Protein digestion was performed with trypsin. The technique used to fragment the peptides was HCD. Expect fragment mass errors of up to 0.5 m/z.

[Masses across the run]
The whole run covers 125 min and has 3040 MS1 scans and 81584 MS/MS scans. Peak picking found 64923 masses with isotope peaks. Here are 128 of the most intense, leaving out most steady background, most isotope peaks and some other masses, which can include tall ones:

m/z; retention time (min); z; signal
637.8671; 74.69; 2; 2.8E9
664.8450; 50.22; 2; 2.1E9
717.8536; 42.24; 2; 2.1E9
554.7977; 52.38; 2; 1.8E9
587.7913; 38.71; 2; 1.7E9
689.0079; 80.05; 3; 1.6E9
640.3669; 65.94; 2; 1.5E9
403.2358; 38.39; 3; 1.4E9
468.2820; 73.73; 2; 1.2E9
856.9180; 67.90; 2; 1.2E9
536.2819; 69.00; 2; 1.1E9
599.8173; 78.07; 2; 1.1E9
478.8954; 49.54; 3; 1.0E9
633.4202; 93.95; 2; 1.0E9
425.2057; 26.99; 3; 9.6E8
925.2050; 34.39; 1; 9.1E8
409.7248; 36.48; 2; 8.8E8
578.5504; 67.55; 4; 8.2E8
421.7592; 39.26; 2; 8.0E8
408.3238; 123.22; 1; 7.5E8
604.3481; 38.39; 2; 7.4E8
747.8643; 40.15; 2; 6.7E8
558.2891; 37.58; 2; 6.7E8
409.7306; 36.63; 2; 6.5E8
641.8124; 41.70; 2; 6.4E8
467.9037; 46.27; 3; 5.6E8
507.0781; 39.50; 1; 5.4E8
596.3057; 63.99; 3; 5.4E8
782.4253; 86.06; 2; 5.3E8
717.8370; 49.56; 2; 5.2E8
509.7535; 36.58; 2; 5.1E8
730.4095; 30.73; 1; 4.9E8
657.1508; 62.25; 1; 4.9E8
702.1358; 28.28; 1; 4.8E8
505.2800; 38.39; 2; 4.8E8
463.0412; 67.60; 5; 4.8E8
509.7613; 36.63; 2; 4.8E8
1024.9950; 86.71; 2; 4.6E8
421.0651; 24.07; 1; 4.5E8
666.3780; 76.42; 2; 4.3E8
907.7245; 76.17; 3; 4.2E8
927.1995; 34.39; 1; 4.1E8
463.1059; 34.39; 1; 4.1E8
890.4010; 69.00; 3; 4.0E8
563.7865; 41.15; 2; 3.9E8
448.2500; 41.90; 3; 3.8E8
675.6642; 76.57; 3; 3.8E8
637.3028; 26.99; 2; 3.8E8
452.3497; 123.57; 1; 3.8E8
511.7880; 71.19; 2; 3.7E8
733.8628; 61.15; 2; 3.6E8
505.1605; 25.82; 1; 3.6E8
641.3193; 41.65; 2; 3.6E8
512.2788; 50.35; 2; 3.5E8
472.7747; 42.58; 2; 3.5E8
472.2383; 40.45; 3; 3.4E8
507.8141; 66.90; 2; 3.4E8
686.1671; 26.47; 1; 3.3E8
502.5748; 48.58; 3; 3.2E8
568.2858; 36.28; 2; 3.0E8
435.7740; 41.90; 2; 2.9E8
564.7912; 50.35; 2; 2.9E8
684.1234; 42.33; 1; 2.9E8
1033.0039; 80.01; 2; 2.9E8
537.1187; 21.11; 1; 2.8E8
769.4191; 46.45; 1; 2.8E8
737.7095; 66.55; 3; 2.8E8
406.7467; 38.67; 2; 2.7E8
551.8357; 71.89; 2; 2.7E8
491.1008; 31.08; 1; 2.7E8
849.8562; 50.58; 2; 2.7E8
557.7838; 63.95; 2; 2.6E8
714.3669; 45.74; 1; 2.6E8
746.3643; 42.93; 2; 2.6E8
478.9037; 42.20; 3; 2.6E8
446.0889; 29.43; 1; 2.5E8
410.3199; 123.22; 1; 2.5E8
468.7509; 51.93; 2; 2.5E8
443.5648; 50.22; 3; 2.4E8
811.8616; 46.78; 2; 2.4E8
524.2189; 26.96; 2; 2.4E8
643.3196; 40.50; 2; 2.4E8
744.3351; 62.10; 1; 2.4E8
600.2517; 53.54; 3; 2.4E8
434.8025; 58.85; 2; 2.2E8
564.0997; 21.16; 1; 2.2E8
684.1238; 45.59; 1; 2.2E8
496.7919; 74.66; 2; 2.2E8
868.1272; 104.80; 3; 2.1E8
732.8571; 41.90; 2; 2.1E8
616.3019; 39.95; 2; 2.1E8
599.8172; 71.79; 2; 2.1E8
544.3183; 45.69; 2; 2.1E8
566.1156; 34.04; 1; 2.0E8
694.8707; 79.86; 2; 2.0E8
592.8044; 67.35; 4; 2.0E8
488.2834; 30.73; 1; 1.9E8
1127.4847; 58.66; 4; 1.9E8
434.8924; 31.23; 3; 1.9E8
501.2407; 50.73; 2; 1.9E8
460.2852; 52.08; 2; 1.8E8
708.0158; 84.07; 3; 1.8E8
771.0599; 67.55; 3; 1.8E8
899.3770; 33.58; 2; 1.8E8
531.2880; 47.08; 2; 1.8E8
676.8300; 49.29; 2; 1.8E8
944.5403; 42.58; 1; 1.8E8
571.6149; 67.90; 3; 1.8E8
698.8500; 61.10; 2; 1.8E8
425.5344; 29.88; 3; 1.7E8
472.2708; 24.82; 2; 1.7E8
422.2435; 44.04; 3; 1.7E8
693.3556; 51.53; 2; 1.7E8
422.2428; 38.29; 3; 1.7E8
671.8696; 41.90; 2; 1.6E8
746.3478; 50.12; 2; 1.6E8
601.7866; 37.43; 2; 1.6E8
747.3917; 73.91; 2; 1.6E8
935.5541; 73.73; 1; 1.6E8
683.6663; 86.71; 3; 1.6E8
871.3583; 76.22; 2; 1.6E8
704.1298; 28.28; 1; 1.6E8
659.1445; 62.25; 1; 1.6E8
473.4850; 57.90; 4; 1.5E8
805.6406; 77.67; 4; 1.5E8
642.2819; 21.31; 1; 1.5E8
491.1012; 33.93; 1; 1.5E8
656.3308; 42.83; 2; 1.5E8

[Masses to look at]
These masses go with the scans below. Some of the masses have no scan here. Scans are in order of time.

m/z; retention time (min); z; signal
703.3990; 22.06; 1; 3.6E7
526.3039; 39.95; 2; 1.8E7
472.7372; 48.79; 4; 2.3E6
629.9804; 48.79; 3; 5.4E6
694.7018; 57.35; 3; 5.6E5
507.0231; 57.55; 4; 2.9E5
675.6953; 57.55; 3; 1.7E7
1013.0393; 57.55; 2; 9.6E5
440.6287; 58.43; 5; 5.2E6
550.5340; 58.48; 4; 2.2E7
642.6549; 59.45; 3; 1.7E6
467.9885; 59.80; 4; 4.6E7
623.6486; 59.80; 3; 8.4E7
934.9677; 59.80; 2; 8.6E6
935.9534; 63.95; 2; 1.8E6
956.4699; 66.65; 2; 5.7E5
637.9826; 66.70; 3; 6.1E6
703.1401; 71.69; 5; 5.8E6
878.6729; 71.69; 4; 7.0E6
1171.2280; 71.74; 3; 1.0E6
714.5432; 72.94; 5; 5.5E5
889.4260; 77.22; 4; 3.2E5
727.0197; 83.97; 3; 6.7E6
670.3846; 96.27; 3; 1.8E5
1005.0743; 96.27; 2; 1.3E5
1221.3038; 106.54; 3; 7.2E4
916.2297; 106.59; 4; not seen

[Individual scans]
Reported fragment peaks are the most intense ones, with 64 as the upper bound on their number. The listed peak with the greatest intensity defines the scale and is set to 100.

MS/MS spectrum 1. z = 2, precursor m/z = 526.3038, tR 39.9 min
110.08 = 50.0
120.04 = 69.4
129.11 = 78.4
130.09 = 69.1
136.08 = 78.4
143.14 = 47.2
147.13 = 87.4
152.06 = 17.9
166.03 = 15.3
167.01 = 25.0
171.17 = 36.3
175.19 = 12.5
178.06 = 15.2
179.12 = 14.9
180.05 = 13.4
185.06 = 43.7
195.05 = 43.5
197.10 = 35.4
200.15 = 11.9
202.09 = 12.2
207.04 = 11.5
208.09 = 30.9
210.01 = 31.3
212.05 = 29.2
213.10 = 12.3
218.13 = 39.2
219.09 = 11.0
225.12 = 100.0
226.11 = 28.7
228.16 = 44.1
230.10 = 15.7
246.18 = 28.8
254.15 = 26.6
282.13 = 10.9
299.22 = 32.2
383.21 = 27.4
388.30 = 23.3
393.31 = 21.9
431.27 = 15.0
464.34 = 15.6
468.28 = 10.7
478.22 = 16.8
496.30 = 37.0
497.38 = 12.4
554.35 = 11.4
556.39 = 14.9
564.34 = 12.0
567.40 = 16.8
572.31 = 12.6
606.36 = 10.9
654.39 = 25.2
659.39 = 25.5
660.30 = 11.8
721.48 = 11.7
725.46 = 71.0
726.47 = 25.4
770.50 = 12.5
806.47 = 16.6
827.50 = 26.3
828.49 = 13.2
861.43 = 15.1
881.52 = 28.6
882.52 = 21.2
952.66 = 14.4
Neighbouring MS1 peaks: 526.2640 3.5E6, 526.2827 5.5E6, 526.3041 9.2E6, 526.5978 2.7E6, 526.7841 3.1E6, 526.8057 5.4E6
Ranking:
  VAGVASALAHR, 99%
Fragment matches:
ion	m/z
immonium H	110.08
a2	143.14
b2	171.17
y1	175.19
a3	200.15
b3	228.16
a4	299.22
y3	383.21
y4-18	478.22
y4	496.30
y4 13C	497.38
b7	556.39
y5	567.40
y6	654.39
y7	725.46
y7 13C	726.47
y8-18	806.47
y9	881.52
y10	952.66

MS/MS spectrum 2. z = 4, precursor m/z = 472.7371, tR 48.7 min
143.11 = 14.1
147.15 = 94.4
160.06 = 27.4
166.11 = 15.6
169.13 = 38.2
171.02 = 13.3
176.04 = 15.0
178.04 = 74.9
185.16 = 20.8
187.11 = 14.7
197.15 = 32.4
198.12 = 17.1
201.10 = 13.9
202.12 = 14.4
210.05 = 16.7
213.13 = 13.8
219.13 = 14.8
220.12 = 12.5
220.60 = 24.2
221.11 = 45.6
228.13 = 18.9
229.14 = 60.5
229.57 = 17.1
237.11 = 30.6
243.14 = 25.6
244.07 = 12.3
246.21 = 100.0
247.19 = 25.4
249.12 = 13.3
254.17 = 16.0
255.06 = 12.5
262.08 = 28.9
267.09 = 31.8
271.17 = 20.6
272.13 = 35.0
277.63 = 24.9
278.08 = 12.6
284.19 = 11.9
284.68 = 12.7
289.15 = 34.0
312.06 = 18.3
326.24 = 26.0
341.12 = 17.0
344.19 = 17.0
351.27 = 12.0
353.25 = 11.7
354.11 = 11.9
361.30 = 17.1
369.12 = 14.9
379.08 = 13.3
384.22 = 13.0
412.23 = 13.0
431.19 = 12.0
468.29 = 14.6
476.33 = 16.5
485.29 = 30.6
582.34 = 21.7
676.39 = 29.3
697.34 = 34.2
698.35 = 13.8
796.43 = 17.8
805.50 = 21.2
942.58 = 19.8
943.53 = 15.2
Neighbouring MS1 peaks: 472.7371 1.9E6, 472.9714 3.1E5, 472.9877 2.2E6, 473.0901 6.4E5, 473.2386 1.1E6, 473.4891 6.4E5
Ranking:
  C(+57.02)KPVNTFVHESLDDVK, 99%
Fragment matches:
ion	m/z
y1	147.15
b4^2+	243.14
y2	246.21
b2-18	271.17
b2-17	272.13
b2	289.15
y3-17	344.19
y3	361.30
y4	476.33
b4	485.29
b5-17	582.34
y6	676.39
y7	805.50
y8	942.58
y8 13C	943.53

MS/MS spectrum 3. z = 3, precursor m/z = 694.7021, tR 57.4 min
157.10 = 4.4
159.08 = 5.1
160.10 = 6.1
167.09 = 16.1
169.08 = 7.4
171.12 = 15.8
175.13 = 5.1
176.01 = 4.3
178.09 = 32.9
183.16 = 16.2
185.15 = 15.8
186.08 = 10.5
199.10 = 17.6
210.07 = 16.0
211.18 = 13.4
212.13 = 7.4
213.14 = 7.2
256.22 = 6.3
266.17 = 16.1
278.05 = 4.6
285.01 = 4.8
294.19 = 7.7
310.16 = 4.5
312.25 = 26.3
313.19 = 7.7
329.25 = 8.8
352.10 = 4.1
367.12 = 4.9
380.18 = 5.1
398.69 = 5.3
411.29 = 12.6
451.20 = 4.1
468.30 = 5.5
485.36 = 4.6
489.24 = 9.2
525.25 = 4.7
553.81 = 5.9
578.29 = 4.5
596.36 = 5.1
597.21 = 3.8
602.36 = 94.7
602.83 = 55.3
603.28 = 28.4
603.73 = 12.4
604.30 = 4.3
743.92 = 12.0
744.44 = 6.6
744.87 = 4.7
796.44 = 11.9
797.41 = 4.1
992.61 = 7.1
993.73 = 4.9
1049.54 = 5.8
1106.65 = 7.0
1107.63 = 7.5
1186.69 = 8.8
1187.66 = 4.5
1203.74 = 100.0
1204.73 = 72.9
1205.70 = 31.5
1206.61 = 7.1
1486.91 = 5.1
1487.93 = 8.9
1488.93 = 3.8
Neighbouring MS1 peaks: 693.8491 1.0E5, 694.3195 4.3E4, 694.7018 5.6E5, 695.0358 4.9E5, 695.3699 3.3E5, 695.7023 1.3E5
Ranking:
  TPIVGQPSVPGGPVH(+57.02)LC(+57.02)PGR, 70%
  something unlisted, 30%
Fragment matches:
ion	m/z
y1-18	157.10
a2	171.12
y1	175.13
b2	199.10
b3-18	294.19
b3	312.25
y3	329.25
y6^2+	398.69
b4	411.29
b5	468.30
y4	489.24
y9^2+	525.25
y10^2+	553.81
b6-18	578.29
b6	596.36
y5	602.36
y14^2+	743.92
y6	796.44
y8	992.61
y8 13C	993.73
y9	1049.54
y10	1106.65
y11-17	1186.69
y11	1203.74
y11 13C	1204.73
y14	1486.91

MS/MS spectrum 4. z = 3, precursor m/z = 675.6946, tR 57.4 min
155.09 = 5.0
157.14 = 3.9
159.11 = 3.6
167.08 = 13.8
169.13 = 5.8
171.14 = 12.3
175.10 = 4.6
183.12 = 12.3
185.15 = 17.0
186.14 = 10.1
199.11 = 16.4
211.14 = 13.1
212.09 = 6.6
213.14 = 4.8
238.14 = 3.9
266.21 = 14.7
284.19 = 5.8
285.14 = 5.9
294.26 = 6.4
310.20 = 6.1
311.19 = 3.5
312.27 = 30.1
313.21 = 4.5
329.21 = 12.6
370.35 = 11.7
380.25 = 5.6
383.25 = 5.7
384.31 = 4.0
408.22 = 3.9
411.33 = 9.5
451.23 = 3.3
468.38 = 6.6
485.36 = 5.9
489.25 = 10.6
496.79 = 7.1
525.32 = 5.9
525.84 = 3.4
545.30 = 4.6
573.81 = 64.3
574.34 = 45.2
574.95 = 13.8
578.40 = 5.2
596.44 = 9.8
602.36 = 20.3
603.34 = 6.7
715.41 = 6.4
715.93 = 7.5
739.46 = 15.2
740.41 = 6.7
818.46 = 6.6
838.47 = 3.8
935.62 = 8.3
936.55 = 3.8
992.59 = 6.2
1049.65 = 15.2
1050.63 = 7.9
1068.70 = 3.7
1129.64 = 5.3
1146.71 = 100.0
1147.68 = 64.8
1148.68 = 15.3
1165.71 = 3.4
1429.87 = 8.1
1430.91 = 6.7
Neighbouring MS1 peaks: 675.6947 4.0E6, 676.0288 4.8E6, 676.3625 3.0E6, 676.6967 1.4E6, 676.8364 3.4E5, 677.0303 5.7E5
Ranking:
  TPIVGQPSVPGGPVHLC(+57.02)PGR, 99%
Fragment matches:
ion	m/z
y1-18	157.14
a2	171.14
y1	175.10
b2	199.11
a3	284.19
b3-18	294.26
b3	312.27
y3	329.21
y6^2+	370.35
b4	411.33
b5	468.38
y4	489.25
y9^2+	496.79
y10^2+	525.32
y11^2+	573.81
b6-18	578.40
b6	596.44
y5	602.36
y5 13C	603.34
y14^2+	715.41
y6	739.46
y6 13C	740.41
y7	838.47
y8	935.62
y8 13C	936.55
y9	992.59
y10	1049.65
y10 13C	1050.63
y11-17	1129.64
y11	1146.71
y11 13C	1147.68
y14	1429.87
y14 13C	1430.91

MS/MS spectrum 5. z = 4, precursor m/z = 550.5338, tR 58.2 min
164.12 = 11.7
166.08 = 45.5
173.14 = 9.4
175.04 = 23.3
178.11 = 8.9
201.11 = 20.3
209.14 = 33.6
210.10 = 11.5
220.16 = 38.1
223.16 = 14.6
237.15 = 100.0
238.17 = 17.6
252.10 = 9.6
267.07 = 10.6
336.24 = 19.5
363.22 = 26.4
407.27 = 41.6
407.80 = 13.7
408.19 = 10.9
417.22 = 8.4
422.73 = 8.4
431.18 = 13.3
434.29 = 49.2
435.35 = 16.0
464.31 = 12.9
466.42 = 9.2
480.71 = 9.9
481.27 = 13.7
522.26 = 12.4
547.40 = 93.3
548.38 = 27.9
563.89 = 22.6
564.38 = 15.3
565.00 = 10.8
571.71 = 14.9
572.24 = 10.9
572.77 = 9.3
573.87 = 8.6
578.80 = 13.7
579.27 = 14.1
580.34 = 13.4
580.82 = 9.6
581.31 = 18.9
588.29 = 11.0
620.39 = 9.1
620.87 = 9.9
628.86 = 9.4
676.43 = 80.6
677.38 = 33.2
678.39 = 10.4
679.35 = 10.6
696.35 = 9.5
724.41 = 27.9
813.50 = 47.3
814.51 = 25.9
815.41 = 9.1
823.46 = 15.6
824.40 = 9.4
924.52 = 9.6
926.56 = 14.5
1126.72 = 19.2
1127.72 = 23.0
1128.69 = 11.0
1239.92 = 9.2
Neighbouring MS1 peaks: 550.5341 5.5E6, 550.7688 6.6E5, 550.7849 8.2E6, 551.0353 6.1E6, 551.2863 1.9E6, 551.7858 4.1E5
Ranking:
  VHVEDENHISLLHELASTR, 99%
Fragment matches:
ion	m/z
y1	175.04
a2	209.14
b2	237.15
b3	336.24
y3	363.22
y7^2+	407.27
y4-17	417.22
y4	434.29
y4 13C	435.35
b8^2+	480.71
y5	547.40
y5 13C	548.38
y10^2+	563.89
y15^3+	579.27
b10^2+	580.82
y11^2+	620.39
y6	676.43
y6 13C	677.38
y7	813.50
y7 13C	814.51
b7	823.46
b7 13C	824.40
y8	926.56
y10	1126.72

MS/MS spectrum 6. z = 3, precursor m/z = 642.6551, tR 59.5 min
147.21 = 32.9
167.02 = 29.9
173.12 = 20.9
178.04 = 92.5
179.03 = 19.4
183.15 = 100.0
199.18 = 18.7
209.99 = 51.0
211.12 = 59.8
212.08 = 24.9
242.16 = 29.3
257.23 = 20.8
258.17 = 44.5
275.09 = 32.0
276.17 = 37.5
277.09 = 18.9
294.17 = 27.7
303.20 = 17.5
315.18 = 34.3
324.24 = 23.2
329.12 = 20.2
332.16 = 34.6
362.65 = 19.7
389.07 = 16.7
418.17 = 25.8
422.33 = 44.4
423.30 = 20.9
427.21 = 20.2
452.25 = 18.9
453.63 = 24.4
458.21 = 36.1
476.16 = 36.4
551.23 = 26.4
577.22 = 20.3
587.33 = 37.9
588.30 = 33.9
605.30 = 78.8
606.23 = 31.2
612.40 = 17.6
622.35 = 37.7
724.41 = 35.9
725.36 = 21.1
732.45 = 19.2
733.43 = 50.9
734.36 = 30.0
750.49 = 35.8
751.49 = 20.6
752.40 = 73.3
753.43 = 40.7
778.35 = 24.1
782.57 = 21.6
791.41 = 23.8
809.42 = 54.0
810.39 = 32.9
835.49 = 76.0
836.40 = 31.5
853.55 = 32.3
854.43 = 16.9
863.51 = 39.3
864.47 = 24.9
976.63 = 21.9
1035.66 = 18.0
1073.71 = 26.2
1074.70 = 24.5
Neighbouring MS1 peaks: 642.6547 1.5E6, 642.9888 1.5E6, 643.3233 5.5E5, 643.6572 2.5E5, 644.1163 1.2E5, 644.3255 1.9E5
Ranking:
  (+57.02)-HHGSEFTPLLQAEFQK, 40%
  H(+57.02)HGSEFTPLLQAEFQK, 15%
  HH(+57.02)GSEFTPLLQAEFQK, 15%
  something unlisted, 30%
The doubt is over which residue is modified.
Fragment matches under the best match:
ion	m/z
y1	147.21
y2-18	257.23
y2	275.09
y4^2+	276.17
b5^2+	303.20
b2	332.16
y3	422.33
b7^2+	427.21
b4-18	458.21
b4 or b8^2+	476.16
b5	605.30
b5 13C	606.23
y5	622.35
y6-18	732.45
y6	750.49
y6 13C	751.49
b6	752.40
b6 13C	753.43
b7	853.55
b7 13C	854.43
y7	863.51
y7 13C	864.47
y8	976.63
y9	1073.71

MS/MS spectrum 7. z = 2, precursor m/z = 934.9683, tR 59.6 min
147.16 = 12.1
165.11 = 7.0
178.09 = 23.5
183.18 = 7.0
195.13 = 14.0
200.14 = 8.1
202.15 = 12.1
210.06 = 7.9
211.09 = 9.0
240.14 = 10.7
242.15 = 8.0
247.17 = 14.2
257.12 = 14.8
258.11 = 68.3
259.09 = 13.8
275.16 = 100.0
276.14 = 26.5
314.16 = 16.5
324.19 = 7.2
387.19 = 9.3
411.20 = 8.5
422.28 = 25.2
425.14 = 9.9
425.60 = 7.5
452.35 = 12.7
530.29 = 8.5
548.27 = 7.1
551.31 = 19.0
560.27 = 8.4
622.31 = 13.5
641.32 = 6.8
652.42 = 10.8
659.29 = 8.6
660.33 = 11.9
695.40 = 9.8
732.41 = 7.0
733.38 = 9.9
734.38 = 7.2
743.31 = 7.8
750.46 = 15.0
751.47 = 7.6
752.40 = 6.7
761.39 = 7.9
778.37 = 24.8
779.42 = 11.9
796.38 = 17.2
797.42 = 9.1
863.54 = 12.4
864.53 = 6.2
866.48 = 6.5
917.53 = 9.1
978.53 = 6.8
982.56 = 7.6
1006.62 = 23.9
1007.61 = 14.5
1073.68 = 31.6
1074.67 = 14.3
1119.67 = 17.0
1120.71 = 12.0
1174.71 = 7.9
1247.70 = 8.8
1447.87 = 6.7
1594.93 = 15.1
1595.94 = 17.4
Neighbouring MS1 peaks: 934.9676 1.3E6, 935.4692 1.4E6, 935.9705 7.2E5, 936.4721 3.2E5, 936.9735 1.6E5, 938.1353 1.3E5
Ranking:
  HHGSEFTPLLQAEFQK, 99%
Fragment matches:
ion	m/z
y1	147.16
a2	247.17
b2-18	257.12
y2-17 or b2-17	258.11
b2 or y2	275.16
b3-18	314.16
y3	422.28
b5-18	530.29
b5	548.27
y4	551.31
y5	622.31
y11-18^2+	652.42
b6	695.40
y6-18	732.41
y6-17	733.38
y6	750.46
y6 13C	751.47
b7-18	778.37
b7-18 13C	779.42
b7	796.38
b7 13C	797.42
y7	863.54
y7 13C	864.53
y15^2+	866.48
a9	978.53
b9	1006.62
b9 13C	1007.61
y9	1073.68
y9 13C	1074.67
b10	1119.67
b10 13C	1120.71
y10	1174.71
b11	1247.70
b13	1447.87
y14	1594.93
y14 13C	1595.94

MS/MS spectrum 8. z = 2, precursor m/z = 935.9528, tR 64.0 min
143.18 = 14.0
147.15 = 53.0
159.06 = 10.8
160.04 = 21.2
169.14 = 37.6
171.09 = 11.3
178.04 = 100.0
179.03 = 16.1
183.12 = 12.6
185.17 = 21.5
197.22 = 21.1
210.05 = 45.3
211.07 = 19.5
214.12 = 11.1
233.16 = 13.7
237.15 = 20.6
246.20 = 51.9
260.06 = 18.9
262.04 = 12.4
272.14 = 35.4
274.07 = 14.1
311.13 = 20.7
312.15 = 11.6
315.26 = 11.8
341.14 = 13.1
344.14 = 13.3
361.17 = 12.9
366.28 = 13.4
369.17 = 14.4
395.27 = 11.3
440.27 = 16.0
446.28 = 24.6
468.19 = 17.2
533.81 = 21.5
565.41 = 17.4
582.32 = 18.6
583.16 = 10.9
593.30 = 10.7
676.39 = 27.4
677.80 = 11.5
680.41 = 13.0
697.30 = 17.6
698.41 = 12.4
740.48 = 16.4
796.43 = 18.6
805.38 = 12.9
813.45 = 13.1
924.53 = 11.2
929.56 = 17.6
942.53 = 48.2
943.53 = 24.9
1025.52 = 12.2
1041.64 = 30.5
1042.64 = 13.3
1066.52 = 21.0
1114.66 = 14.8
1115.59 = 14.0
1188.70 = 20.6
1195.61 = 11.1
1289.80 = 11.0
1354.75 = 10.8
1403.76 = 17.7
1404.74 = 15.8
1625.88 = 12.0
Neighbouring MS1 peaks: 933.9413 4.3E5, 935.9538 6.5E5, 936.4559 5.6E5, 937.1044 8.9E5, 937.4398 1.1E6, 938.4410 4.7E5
Against scan 2, this peptide measures about 17.03 Da lighter. Recurring here: that scan's y1, y2, y3, y6, y7 and y8. Moved by the same mass: scan 2's b2 to 272.14, b4 to 468.19.
Ranking:
  C(+39.99)KPVNTFVHESLDDVK, 70%
  something unlisted, 30%
Fragment matches:
ion	m/z
y1	147.15
y2	246.20
b2	272.14
a3	341.14
y3-17	344.14
y3	361.17
b3	369.17
a4	440.27
b4	468.19
b9^2+	533.81
b5-17	565.41
b5	582.32
y6	676.39
y7	805.38
b7-17	813.45
y8-18	924.53
b8	929.56
y8	942.53
y8 13C	943.53
y9	1041.64
y9 13C	1042.64
b9	1066.52
y10	1188.70
b10	1195.61
y11	1289.80
y12	1403.76
y12 13C	1404.74
b14	1625.88

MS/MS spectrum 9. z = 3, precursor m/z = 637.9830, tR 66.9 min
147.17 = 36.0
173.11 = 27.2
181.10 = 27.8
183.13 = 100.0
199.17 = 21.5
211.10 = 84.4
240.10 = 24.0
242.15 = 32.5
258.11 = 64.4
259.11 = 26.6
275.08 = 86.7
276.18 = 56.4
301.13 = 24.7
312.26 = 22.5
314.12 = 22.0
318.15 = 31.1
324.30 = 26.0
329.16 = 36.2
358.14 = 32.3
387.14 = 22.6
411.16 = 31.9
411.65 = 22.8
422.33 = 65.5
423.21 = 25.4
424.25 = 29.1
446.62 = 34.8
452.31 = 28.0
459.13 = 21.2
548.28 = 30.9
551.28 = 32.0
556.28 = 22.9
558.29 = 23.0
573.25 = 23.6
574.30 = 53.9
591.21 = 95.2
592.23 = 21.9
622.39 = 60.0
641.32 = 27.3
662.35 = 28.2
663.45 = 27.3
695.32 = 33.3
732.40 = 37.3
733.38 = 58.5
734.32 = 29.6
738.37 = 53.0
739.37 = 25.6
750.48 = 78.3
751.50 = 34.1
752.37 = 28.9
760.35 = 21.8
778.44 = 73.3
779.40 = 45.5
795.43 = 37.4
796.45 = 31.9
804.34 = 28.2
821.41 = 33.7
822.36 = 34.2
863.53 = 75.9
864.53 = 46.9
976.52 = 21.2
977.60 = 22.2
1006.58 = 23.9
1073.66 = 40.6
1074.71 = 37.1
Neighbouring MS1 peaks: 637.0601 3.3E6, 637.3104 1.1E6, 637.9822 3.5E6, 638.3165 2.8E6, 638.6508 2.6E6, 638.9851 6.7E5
Relative to scan 7, the neutral mass is about 43.01 Da heavier. Shared peaks include scan 7's y1, y3, y4, y5, y6, y7 and y9. Shifted by that mass: scan 7's b5 to 591.21, b6 to 738.37.
Ranking:
  (+43.01)-HHGSEFTPLLQAEFQK, 85%
  something unlisted, 15%
Fragment matches:
ion	m/z
y1	147.17
b1	181.10
y2	275.08
b2	318.15
y3	422.33
y3 13C	423.21
y4	551.28
b5-18	573.25
b5	591.21
b5 13C	592.23
y5	622.39
b6	738.37
b6 13C	739.37
y6	750.48
y6 13C	751.50
b7-18	821.41
y7	863.53
y7 13C	864.53
y8	976.52
y9	1073.66

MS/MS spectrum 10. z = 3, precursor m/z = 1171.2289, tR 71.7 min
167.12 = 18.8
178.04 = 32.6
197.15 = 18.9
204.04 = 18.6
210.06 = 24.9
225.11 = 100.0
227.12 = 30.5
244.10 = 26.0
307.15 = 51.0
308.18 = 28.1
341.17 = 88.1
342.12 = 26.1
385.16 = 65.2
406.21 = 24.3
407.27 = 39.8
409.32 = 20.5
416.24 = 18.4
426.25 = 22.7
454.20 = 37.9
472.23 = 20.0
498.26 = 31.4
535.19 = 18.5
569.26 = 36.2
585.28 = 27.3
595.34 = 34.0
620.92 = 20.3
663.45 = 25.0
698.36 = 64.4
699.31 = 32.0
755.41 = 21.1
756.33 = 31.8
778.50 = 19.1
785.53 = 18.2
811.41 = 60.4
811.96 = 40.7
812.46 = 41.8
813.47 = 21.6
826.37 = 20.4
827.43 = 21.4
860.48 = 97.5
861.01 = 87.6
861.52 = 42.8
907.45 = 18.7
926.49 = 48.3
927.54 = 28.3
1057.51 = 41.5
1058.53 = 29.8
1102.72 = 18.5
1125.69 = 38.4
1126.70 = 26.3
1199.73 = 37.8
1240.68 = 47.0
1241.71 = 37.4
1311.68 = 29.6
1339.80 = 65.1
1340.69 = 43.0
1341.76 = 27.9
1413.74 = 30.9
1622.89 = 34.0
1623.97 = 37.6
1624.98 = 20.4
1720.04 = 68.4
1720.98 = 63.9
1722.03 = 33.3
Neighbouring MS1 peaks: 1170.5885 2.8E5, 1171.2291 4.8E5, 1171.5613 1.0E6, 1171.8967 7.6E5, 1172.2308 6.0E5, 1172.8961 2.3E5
Ranking:
  SHC(+57.02)IAEIDKDAVPENLPPLTADFAEDKEVC(+57.02)K, 99%
Fragment matches:
ion	m/z
a2	197.15
y3^2+	204.04
b2	225.11
y2	307.15
b3	385.16
y3	406.21
b4	498.26
y4	535.19
b5	569.26
b10^2+	585.28
b11^2+ or y10^2+	620.92
y5	663.45
b6	698.36
b6 13C	699.31
y6	778.50
b7	811.41
y14^2+	811.96
y15^2+	860.48
y7	907.45
b8	926.49
b8 13C	927.54
y9	1125.69
y9 13C	1126.70
y10 or b11	1240.68
y11	1311.68
b12	1339.80
b12 13C	1340.69
y14	1622.89
y14 13C	1623.97
y15	1720.04
y15 13C	1720.98

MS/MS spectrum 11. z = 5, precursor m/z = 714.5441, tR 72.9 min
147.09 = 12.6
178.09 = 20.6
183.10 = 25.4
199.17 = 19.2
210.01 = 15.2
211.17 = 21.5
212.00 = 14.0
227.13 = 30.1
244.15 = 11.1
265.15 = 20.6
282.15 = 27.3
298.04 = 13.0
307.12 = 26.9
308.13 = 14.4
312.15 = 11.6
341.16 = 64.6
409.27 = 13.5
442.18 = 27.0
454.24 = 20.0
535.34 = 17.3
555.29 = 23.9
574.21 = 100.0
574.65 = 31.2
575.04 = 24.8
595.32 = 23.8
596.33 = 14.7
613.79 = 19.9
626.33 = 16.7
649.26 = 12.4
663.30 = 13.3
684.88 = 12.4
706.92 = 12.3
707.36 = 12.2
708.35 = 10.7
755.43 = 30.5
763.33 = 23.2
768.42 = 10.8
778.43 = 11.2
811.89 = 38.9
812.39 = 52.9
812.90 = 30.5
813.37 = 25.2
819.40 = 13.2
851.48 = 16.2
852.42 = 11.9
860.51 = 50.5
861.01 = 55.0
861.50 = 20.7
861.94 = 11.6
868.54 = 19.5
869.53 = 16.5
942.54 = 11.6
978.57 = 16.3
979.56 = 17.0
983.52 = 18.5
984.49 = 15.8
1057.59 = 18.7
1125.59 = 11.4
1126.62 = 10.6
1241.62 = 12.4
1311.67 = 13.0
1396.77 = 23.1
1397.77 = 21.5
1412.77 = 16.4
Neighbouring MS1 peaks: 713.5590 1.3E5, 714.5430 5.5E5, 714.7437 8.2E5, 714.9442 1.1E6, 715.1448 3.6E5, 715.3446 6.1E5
Ranking:
  SH(+57.02)C(+57.02)IAEIDKDAVPENLPPLTADFAEDKEVC(+57.02)K, 40%
  (+57.02)-SHC(+57.02)IAEIDKDAVPENLPPLTADFAEDKEVC(+57.02)K, 35%
  something unlisted, 25%
The doubt is over which residue is modified.
Fragment matches under the best match:
ion	m/z
y1	147.09
b2	282.15
y2	307.12
b3	442.18
y7^2+	454.24
y4	535.34
b4	555.29
y15^3+	574.21
b10^2+	613.79
b5	626.33
b11^2+	649.26
y5	663.30
y12^2+	706.92
b6	755.43
y6	778.43
b14^2+ or y14^2+	811.89
y15^2+	860.51
b7	868.54
y8	978.57
b8	983.52
y9	1125.59
y11	1311.67
y12	1412.77

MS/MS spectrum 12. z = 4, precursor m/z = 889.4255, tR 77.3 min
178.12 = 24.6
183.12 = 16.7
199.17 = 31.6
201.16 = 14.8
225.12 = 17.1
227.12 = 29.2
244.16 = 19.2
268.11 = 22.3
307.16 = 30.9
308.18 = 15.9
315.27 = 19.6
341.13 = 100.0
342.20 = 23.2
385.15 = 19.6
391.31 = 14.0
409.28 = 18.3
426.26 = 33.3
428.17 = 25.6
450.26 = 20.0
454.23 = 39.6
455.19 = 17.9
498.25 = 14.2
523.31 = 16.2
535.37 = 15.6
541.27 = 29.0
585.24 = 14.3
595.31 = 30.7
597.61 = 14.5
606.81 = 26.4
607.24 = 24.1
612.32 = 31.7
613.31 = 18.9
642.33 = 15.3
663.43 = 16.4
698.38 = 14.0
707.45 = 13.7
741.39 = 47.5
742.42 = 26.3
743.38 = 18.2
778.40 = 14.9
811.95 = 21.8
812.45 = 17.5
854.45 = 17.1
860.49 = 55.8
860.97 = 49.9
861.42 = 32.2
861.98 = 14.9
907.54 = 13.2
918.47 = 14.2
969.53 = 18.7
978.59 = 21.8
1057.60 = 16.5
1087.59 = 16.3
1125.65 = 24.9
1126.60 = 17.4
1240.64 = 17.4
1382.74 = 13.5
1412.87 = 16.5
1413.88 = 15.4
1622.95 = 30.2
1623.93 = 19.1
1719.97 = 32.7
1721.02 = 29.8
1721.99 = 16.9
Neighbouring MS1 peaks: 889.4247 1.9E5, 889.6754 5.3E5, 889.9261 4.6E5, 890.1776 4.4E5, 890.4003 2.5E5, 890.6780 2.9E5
Ranking: no confident match

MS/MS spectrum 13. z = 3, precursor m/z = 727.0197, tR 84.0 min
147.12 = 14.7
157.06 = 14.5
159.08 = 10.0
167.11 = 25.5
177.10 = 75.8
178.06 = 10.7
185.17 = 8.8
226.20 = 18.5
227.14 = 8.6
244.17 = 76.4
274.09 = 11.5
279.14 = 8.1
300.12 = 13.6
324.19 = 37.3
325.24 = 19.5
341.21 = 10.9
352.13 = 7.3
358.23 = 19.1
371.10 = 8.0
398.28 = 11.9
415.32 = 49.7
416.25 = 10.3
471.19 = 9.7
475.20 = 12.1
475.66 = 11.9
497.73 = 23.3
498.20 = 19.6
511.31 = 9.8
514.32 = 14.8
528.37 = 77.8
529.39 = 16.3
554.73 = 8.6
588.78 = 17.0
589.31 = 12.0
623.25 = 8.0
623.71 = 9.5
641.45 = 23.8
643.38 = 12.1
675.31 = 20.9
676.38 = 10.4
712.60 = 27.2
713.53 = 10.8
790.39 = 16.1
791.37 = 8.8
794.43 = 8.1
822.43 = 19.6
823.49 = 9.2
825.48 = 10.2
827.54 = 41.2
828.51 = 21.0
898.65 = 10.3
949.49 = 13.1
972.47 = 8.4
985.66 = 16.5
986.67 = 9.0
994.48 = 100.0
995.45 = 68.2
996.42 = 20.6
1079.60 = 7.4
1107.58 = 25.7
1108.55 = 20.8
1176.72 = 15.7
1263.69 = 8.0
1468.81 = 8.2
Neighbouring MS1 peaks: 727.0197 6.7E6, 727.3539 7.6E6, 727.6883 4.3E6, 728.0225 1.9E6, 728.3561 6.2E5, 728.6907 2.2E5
Ranking:
  INQGWLDSSRSLM(+15.99)EQD(+57.02)VK, 40%
  INQGWLDSSRSLM(+15.99)E(+57.02)QDVK, 20%
  something unlisted, 40%
The doubt is over which residue is modified.
Fragment matches under the best match:
ion	m/z
y1	147.12
immonium W	159.08
b11^2+	623.25
y5	675.31
y5 13C	676.38
b6	712.60
b6 13C	713.53
y6	822.43
y6 13C	823.49
b7	827.54
b7 13C	828.51

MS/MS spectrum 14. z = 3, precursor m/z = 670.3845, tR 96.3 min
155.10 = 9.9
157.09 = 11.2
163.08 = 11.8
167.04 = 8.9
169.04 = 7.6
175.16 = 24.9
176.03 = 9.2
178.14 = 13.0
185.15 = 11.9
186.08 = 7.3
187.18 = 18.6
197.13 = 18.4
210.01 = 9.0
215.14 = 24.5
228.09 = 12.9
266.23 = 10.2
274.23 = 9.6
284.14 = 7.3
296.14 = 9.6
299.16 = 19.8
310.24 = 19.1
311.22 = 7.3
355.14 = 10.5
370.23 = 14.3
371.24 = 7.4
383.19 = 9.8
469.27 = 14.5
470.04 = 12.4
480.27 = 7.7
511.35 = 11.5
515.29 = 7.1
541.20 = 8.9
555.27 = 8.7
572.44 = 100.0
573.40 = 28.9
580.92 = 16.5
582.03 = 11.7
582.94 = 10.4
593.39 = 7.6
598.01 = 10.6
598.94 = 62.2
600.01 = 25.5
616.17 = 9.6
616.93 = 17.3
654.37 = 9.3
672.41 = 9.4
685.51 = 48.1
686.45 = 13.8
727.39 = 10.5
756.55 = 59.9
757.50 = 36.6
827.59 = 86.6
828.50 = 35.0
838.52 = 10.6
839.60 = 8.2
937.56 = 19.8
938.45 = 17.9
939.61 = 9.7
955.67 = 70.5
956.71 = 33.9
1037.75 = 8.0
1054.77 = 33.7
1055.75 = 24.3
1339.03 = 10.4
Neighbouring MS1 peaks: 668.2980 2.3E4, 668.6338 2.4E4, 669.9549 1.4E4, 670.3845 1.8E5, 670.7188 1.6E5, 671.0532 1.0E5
Ranking:
  ITLAGSEPSVVQAALGQLVR, 99%
Fragment matches:
ion	m/z
y1-18	157.09
y1	175.16
a2	187.18
b2-18	197.13
b2	215.14
y2	274.23
b3-18	310.24
y4	515.29
y5	572.44
y5 13C	573.40
b7	672.41
y6	685.51
y6 13C	686.45
y7	756.55
y7 13C	757.50
y8	827.59
y8 13C	828.50
b9-18	838.52
b10-18 or y9-18	937.56
y9	955.67
y9 13C	956.71
y10	1054.77
y10 13C	1055.75

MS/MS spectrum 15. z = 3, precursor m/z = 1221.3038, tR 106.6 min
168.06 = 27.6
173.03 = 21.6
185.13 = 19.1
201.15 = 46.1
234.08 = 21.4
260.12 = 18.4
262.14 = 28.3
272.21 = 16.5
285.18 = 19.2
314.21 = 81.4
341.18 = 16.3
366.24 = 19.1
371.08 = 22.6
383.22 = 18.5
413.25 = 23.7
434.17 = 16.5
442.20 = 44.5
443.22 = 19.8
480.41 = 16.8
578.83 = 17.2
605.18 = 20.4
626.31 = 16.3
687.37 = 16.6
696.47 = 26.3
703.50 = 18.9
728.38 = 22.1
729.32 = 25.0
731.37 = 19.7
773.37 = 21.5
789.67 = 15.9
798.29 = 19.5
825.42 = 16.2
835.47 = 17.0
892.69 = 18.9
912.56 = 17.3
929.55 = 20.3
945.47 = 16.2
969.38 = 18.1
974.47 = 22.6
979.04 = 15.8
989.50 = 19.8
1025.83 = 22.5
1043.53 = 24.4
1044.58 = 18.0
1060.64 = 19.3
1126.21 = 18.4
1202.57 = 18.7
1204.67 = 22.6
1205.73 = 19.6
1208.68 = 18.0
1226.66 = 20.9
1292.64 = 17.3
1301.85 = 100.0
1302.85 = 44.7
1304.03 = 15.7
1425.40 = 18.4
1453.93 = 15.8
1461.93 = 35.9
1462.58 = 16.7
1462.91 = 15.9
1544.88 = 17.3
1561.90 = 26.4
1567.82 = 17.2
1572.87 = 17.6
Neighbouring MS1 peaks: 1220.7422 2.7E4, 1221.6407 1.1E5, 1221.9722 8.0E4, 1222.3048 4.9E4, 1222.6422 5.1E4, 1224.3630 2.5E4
Ranking:
  SLLVEPEGLEKEEIFNFLLC(+57.02)PSGAEASESLLLK, 90%
Fragment matches:
ion	m/z
b2	201.15
y2	260.12
b3	314.21
b4	413.25
y14^2+	731.37
b8	825.42
y16-18^2+	835.47
b17-18^2+	979.04
y9	989.50
y10	1060.64
y12	1204.67
y12 13C	1205.73
b23-18^2+	1292.64
b23^2+ or y13	1301.85
y14	1461.93

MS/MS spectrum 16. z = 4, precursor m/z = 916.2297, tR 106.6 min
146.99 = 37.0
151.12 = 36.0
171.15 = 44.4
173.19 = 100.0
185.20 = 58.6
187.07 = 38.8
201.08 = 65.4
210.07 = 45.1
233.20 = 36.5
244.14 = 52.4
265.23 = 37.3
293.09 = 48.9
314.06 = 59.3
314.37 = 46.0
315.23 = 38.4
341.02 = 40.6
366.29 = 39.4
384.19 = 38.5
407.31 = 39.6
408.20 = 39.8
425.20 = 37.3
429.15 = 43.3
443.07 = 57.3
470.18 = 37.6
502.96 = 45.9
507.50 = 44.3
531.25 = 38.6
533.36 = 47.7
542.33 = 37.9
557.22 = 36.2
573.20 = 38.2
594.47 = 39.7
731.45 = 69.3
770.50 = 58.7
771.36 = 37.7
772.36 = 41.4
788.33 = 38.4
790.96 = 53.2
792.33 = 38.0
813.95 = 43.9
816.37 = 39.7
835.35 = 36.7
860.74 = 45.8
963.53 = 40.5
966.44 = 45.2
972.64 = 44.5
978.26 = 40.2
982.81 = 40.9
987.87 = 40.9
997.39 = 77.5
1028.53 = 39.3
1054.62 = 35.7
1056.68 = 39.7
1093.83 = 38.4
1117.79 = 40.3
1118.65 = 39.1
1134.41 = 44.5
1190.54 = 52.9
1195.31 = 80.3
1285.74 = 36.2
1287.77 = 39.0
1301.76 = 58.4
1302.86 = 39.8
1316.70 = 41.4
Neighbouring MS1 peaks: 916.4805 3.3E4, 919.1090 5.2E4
Ranking:
  SLLVEPEGLEKEEIFNFLLC(+57.02)PSGAEASESLLLK, 90%
Fragment matches:
ion	m/z
y1	146.99
a2	173.19
b2	201.08
b5	542.33
y5	573.20
y8	860.74
b17^2+	987.87
y11	1117.79
y13 or b23^2+	1301.76

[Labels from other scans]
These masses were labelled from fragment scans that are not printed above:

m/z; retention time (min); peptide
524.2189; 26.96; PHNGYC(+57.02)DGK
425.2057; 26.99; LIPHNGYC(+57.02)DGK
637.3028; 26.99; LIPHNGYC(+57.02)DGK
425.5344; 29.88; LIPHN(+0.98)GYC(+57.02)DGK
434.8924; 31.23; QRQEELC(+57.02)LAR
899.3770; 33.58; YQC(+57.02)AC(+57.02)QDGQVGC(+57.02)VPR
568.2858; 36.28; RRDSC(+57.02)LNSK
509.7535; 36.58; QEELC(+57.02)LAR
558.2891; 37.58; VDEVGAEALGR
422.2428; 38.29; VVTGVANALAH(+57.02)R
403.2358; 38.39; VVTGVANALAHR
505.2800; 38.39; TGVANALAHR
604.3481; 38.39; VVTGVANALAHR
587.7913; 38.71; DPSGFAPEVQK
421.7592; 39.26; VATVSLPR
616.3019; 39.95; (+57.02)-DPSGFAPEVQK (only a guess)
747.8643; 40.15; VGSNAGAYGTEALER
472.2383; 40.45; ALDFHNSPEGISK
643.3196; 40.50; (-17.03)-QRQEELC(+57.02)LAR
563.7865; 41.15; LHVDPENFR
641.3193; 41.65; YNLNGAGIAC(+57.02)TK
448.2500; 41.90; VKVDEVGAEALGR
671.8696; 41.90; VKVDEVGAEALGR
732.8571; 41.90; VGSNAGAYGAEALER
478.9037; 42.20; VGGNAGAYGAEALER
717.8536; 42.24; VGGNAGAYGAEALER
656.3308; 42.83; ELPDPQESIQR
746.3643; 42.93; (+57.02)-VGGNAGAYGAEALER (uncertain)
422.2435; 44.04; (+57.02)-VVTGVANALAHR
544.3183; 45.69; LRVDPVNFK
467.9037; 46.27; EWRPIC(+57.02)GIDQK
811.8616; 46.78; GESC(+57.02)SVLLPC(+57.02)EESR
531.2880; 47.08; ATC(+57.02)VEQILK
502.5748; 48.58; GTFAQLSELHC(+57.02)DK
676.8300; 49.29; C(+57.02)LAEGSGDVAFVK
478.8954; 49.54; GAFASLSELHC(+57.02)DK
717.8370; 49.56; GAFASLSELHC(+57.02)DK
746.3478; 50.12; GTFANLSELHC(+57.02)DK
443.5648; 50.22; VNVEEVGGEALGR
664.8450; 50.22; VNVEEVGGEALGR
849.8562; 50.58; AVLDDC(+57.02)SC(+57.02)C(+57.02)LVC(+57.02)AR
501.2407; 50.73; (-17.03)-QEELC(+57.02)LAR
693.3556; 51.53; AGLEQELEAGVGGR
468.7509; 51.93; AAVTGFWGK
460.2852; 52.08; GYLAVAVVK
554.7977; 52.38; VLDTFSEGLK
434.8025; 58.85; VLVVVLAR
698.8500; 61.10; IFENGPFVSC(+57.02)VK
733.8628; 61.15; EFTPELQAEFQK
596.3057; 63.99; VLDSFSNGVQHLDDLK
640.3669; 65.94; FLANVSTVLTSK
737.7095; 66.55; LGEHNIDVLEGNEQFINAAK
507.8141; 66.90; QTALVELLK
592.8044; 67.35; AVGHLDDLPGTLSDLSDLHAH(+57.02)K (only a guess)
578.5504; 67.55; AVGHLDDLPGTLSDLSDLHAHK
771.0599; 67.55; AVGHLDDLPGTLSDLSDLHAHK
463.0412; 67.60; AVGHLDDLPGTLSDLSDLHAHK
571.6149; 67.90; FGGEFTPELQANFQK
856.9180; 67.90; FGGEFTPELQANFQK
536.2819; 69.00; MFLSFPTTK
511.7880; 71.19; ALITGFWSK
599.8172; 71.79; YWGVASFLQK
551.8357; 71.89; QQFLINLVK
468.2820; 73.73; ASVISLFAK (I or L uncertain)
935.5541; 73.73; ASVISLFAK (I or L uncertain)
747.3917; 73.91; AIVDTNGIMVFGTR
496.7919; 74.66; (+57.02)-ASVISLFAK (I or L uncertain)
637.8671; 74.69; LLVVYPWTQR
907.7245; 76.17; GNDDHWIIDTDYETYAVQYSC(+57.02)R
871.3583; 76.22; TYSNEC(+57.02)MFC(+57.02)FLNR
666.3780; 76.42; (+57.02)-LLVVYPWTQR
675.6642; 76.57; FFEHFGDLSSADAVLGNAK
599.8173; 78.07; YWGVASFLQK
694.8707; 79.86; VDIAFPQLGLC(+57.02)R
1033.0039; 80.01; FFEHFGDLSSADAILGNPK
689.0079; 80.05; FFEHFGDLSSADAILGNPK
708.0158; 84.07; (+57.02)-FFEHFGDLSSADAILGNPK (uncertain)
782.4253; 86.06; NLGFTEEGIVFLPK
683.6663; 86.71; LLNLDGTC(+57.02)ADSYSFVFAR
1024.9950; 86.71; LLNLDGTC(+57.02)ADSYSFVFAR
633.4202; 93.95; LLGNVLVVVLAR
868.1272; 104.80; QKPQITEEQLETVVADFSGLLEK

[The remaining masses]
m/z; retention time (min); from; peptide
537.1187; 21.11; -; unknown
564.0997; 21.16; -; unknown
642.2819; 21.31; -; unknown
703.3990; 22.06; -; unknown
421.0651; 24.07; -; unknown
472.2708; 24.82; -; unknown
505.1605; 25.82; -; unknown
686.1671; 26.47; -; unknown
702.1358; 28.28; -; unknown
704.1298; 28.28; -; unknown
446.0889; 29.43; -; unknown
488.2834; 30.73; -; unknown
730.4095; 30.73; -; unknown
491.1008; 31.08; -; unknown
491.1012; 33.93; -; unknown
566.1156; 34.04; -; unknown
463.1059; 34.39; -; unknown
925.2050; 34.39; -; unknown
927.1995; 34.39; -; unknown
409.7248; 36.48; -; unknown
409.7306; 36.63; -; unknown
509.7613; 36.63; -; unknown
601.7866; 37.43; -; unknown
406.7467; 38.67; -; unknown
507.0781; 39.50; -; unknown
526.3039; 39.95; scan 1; VAGVASALAHR
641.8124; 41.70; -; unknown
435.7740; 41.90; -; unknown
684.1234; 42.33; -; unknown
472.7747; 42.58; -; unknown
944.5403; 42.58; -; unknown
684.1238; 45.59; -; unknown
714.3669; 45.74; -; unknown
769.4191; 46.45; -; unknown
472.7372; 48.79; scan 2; C(+57.02)KPVNTFVHESLDDVK
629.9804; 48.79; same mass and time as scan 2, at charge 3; C(+57.02)KPVNTFVHESLDDVK
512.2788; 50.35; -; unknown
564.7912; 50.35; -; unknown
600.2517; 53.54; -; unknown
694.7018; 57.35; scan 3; TPIVGQPSVPGGPVH(+57.02)LC(+57.02)PGR (uncertain)
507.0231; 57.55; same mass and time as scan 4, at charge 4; TPIVGQPSVPGGPVHLC(+57.02)PGR
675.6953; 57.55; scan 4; TPIVGQPSVPGGPVHLC(+57.02)PGR
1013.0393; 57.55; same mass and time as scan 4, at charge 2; TPIVGQPSVPGGPVHLC(+57.02)PGR
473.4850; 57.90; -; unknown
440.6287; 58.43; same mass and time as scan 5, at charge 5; VHVEDENHISLLHELASTR
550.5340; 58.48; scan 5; VHVEDENHISLLHELASTR
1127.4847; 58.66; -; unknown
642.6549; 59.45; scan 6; (+57.02)-HHGSEFTPLLQAEFQK (only a guess)
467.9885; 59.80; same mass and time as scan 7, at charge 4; HHGSEFTPLLQAEFQK
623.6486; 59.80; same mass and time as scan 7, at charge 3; HHGSEFTPLLQAEFQK
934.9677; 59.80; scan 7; HHGSEFTPLLQAEFQK
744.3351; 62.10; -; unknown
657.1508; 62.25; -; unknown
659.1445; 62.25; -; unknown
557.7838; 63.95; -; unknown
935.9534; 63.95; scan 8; C(+39.99)KPVNTFVHESLDDVK (uncertain)
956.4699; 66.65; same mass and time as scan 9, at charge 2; (+43.01)-HHGSEFTPLLQAEFQK
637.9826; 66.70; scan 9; (+43.01)-HHGSEFTPLLQAEFQK
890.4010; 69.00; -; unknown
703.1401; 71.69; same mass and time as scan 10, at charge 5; SHC(+57.02)IAEIDKDAVPENLPPLTADFAEDKEVC(+57.02)K
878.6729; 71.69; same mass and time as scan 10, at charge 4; SHC(+57.02)IAEIDKDAVPENLPPLTADFAEDKEVC(+57.02)K
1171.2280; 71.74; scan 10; SHC(+57.02)IAEIDKDAVPENLPPLTADFAEDKEVC(+57.02)K
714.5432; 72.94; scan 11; SH(+57.02)C(+57.02)IAEIDKDAVPENLPPLTADFAEDKEVC(+57.02)K (only a guess)
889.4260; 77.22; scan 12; unknown
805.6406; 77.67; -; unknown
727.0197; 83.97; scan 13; INQGWLDSSRSLM(+15.99)EQD(+57.02)VK (only a guess)
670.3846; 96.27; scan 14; ITLAGSEPSVVQAALGQLVR
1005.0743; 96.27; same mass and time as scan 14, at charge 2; ITLAGSEPSVVQAALGQLVR
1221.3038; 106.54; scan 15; SLLVEPEGLEKEEIFNFLLC(+57.02)PSGAEASESLLLK
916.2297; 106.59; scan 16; SLLVEPEGLEKEEIFNFLLC(+57.02)PSGAEASESLLLK
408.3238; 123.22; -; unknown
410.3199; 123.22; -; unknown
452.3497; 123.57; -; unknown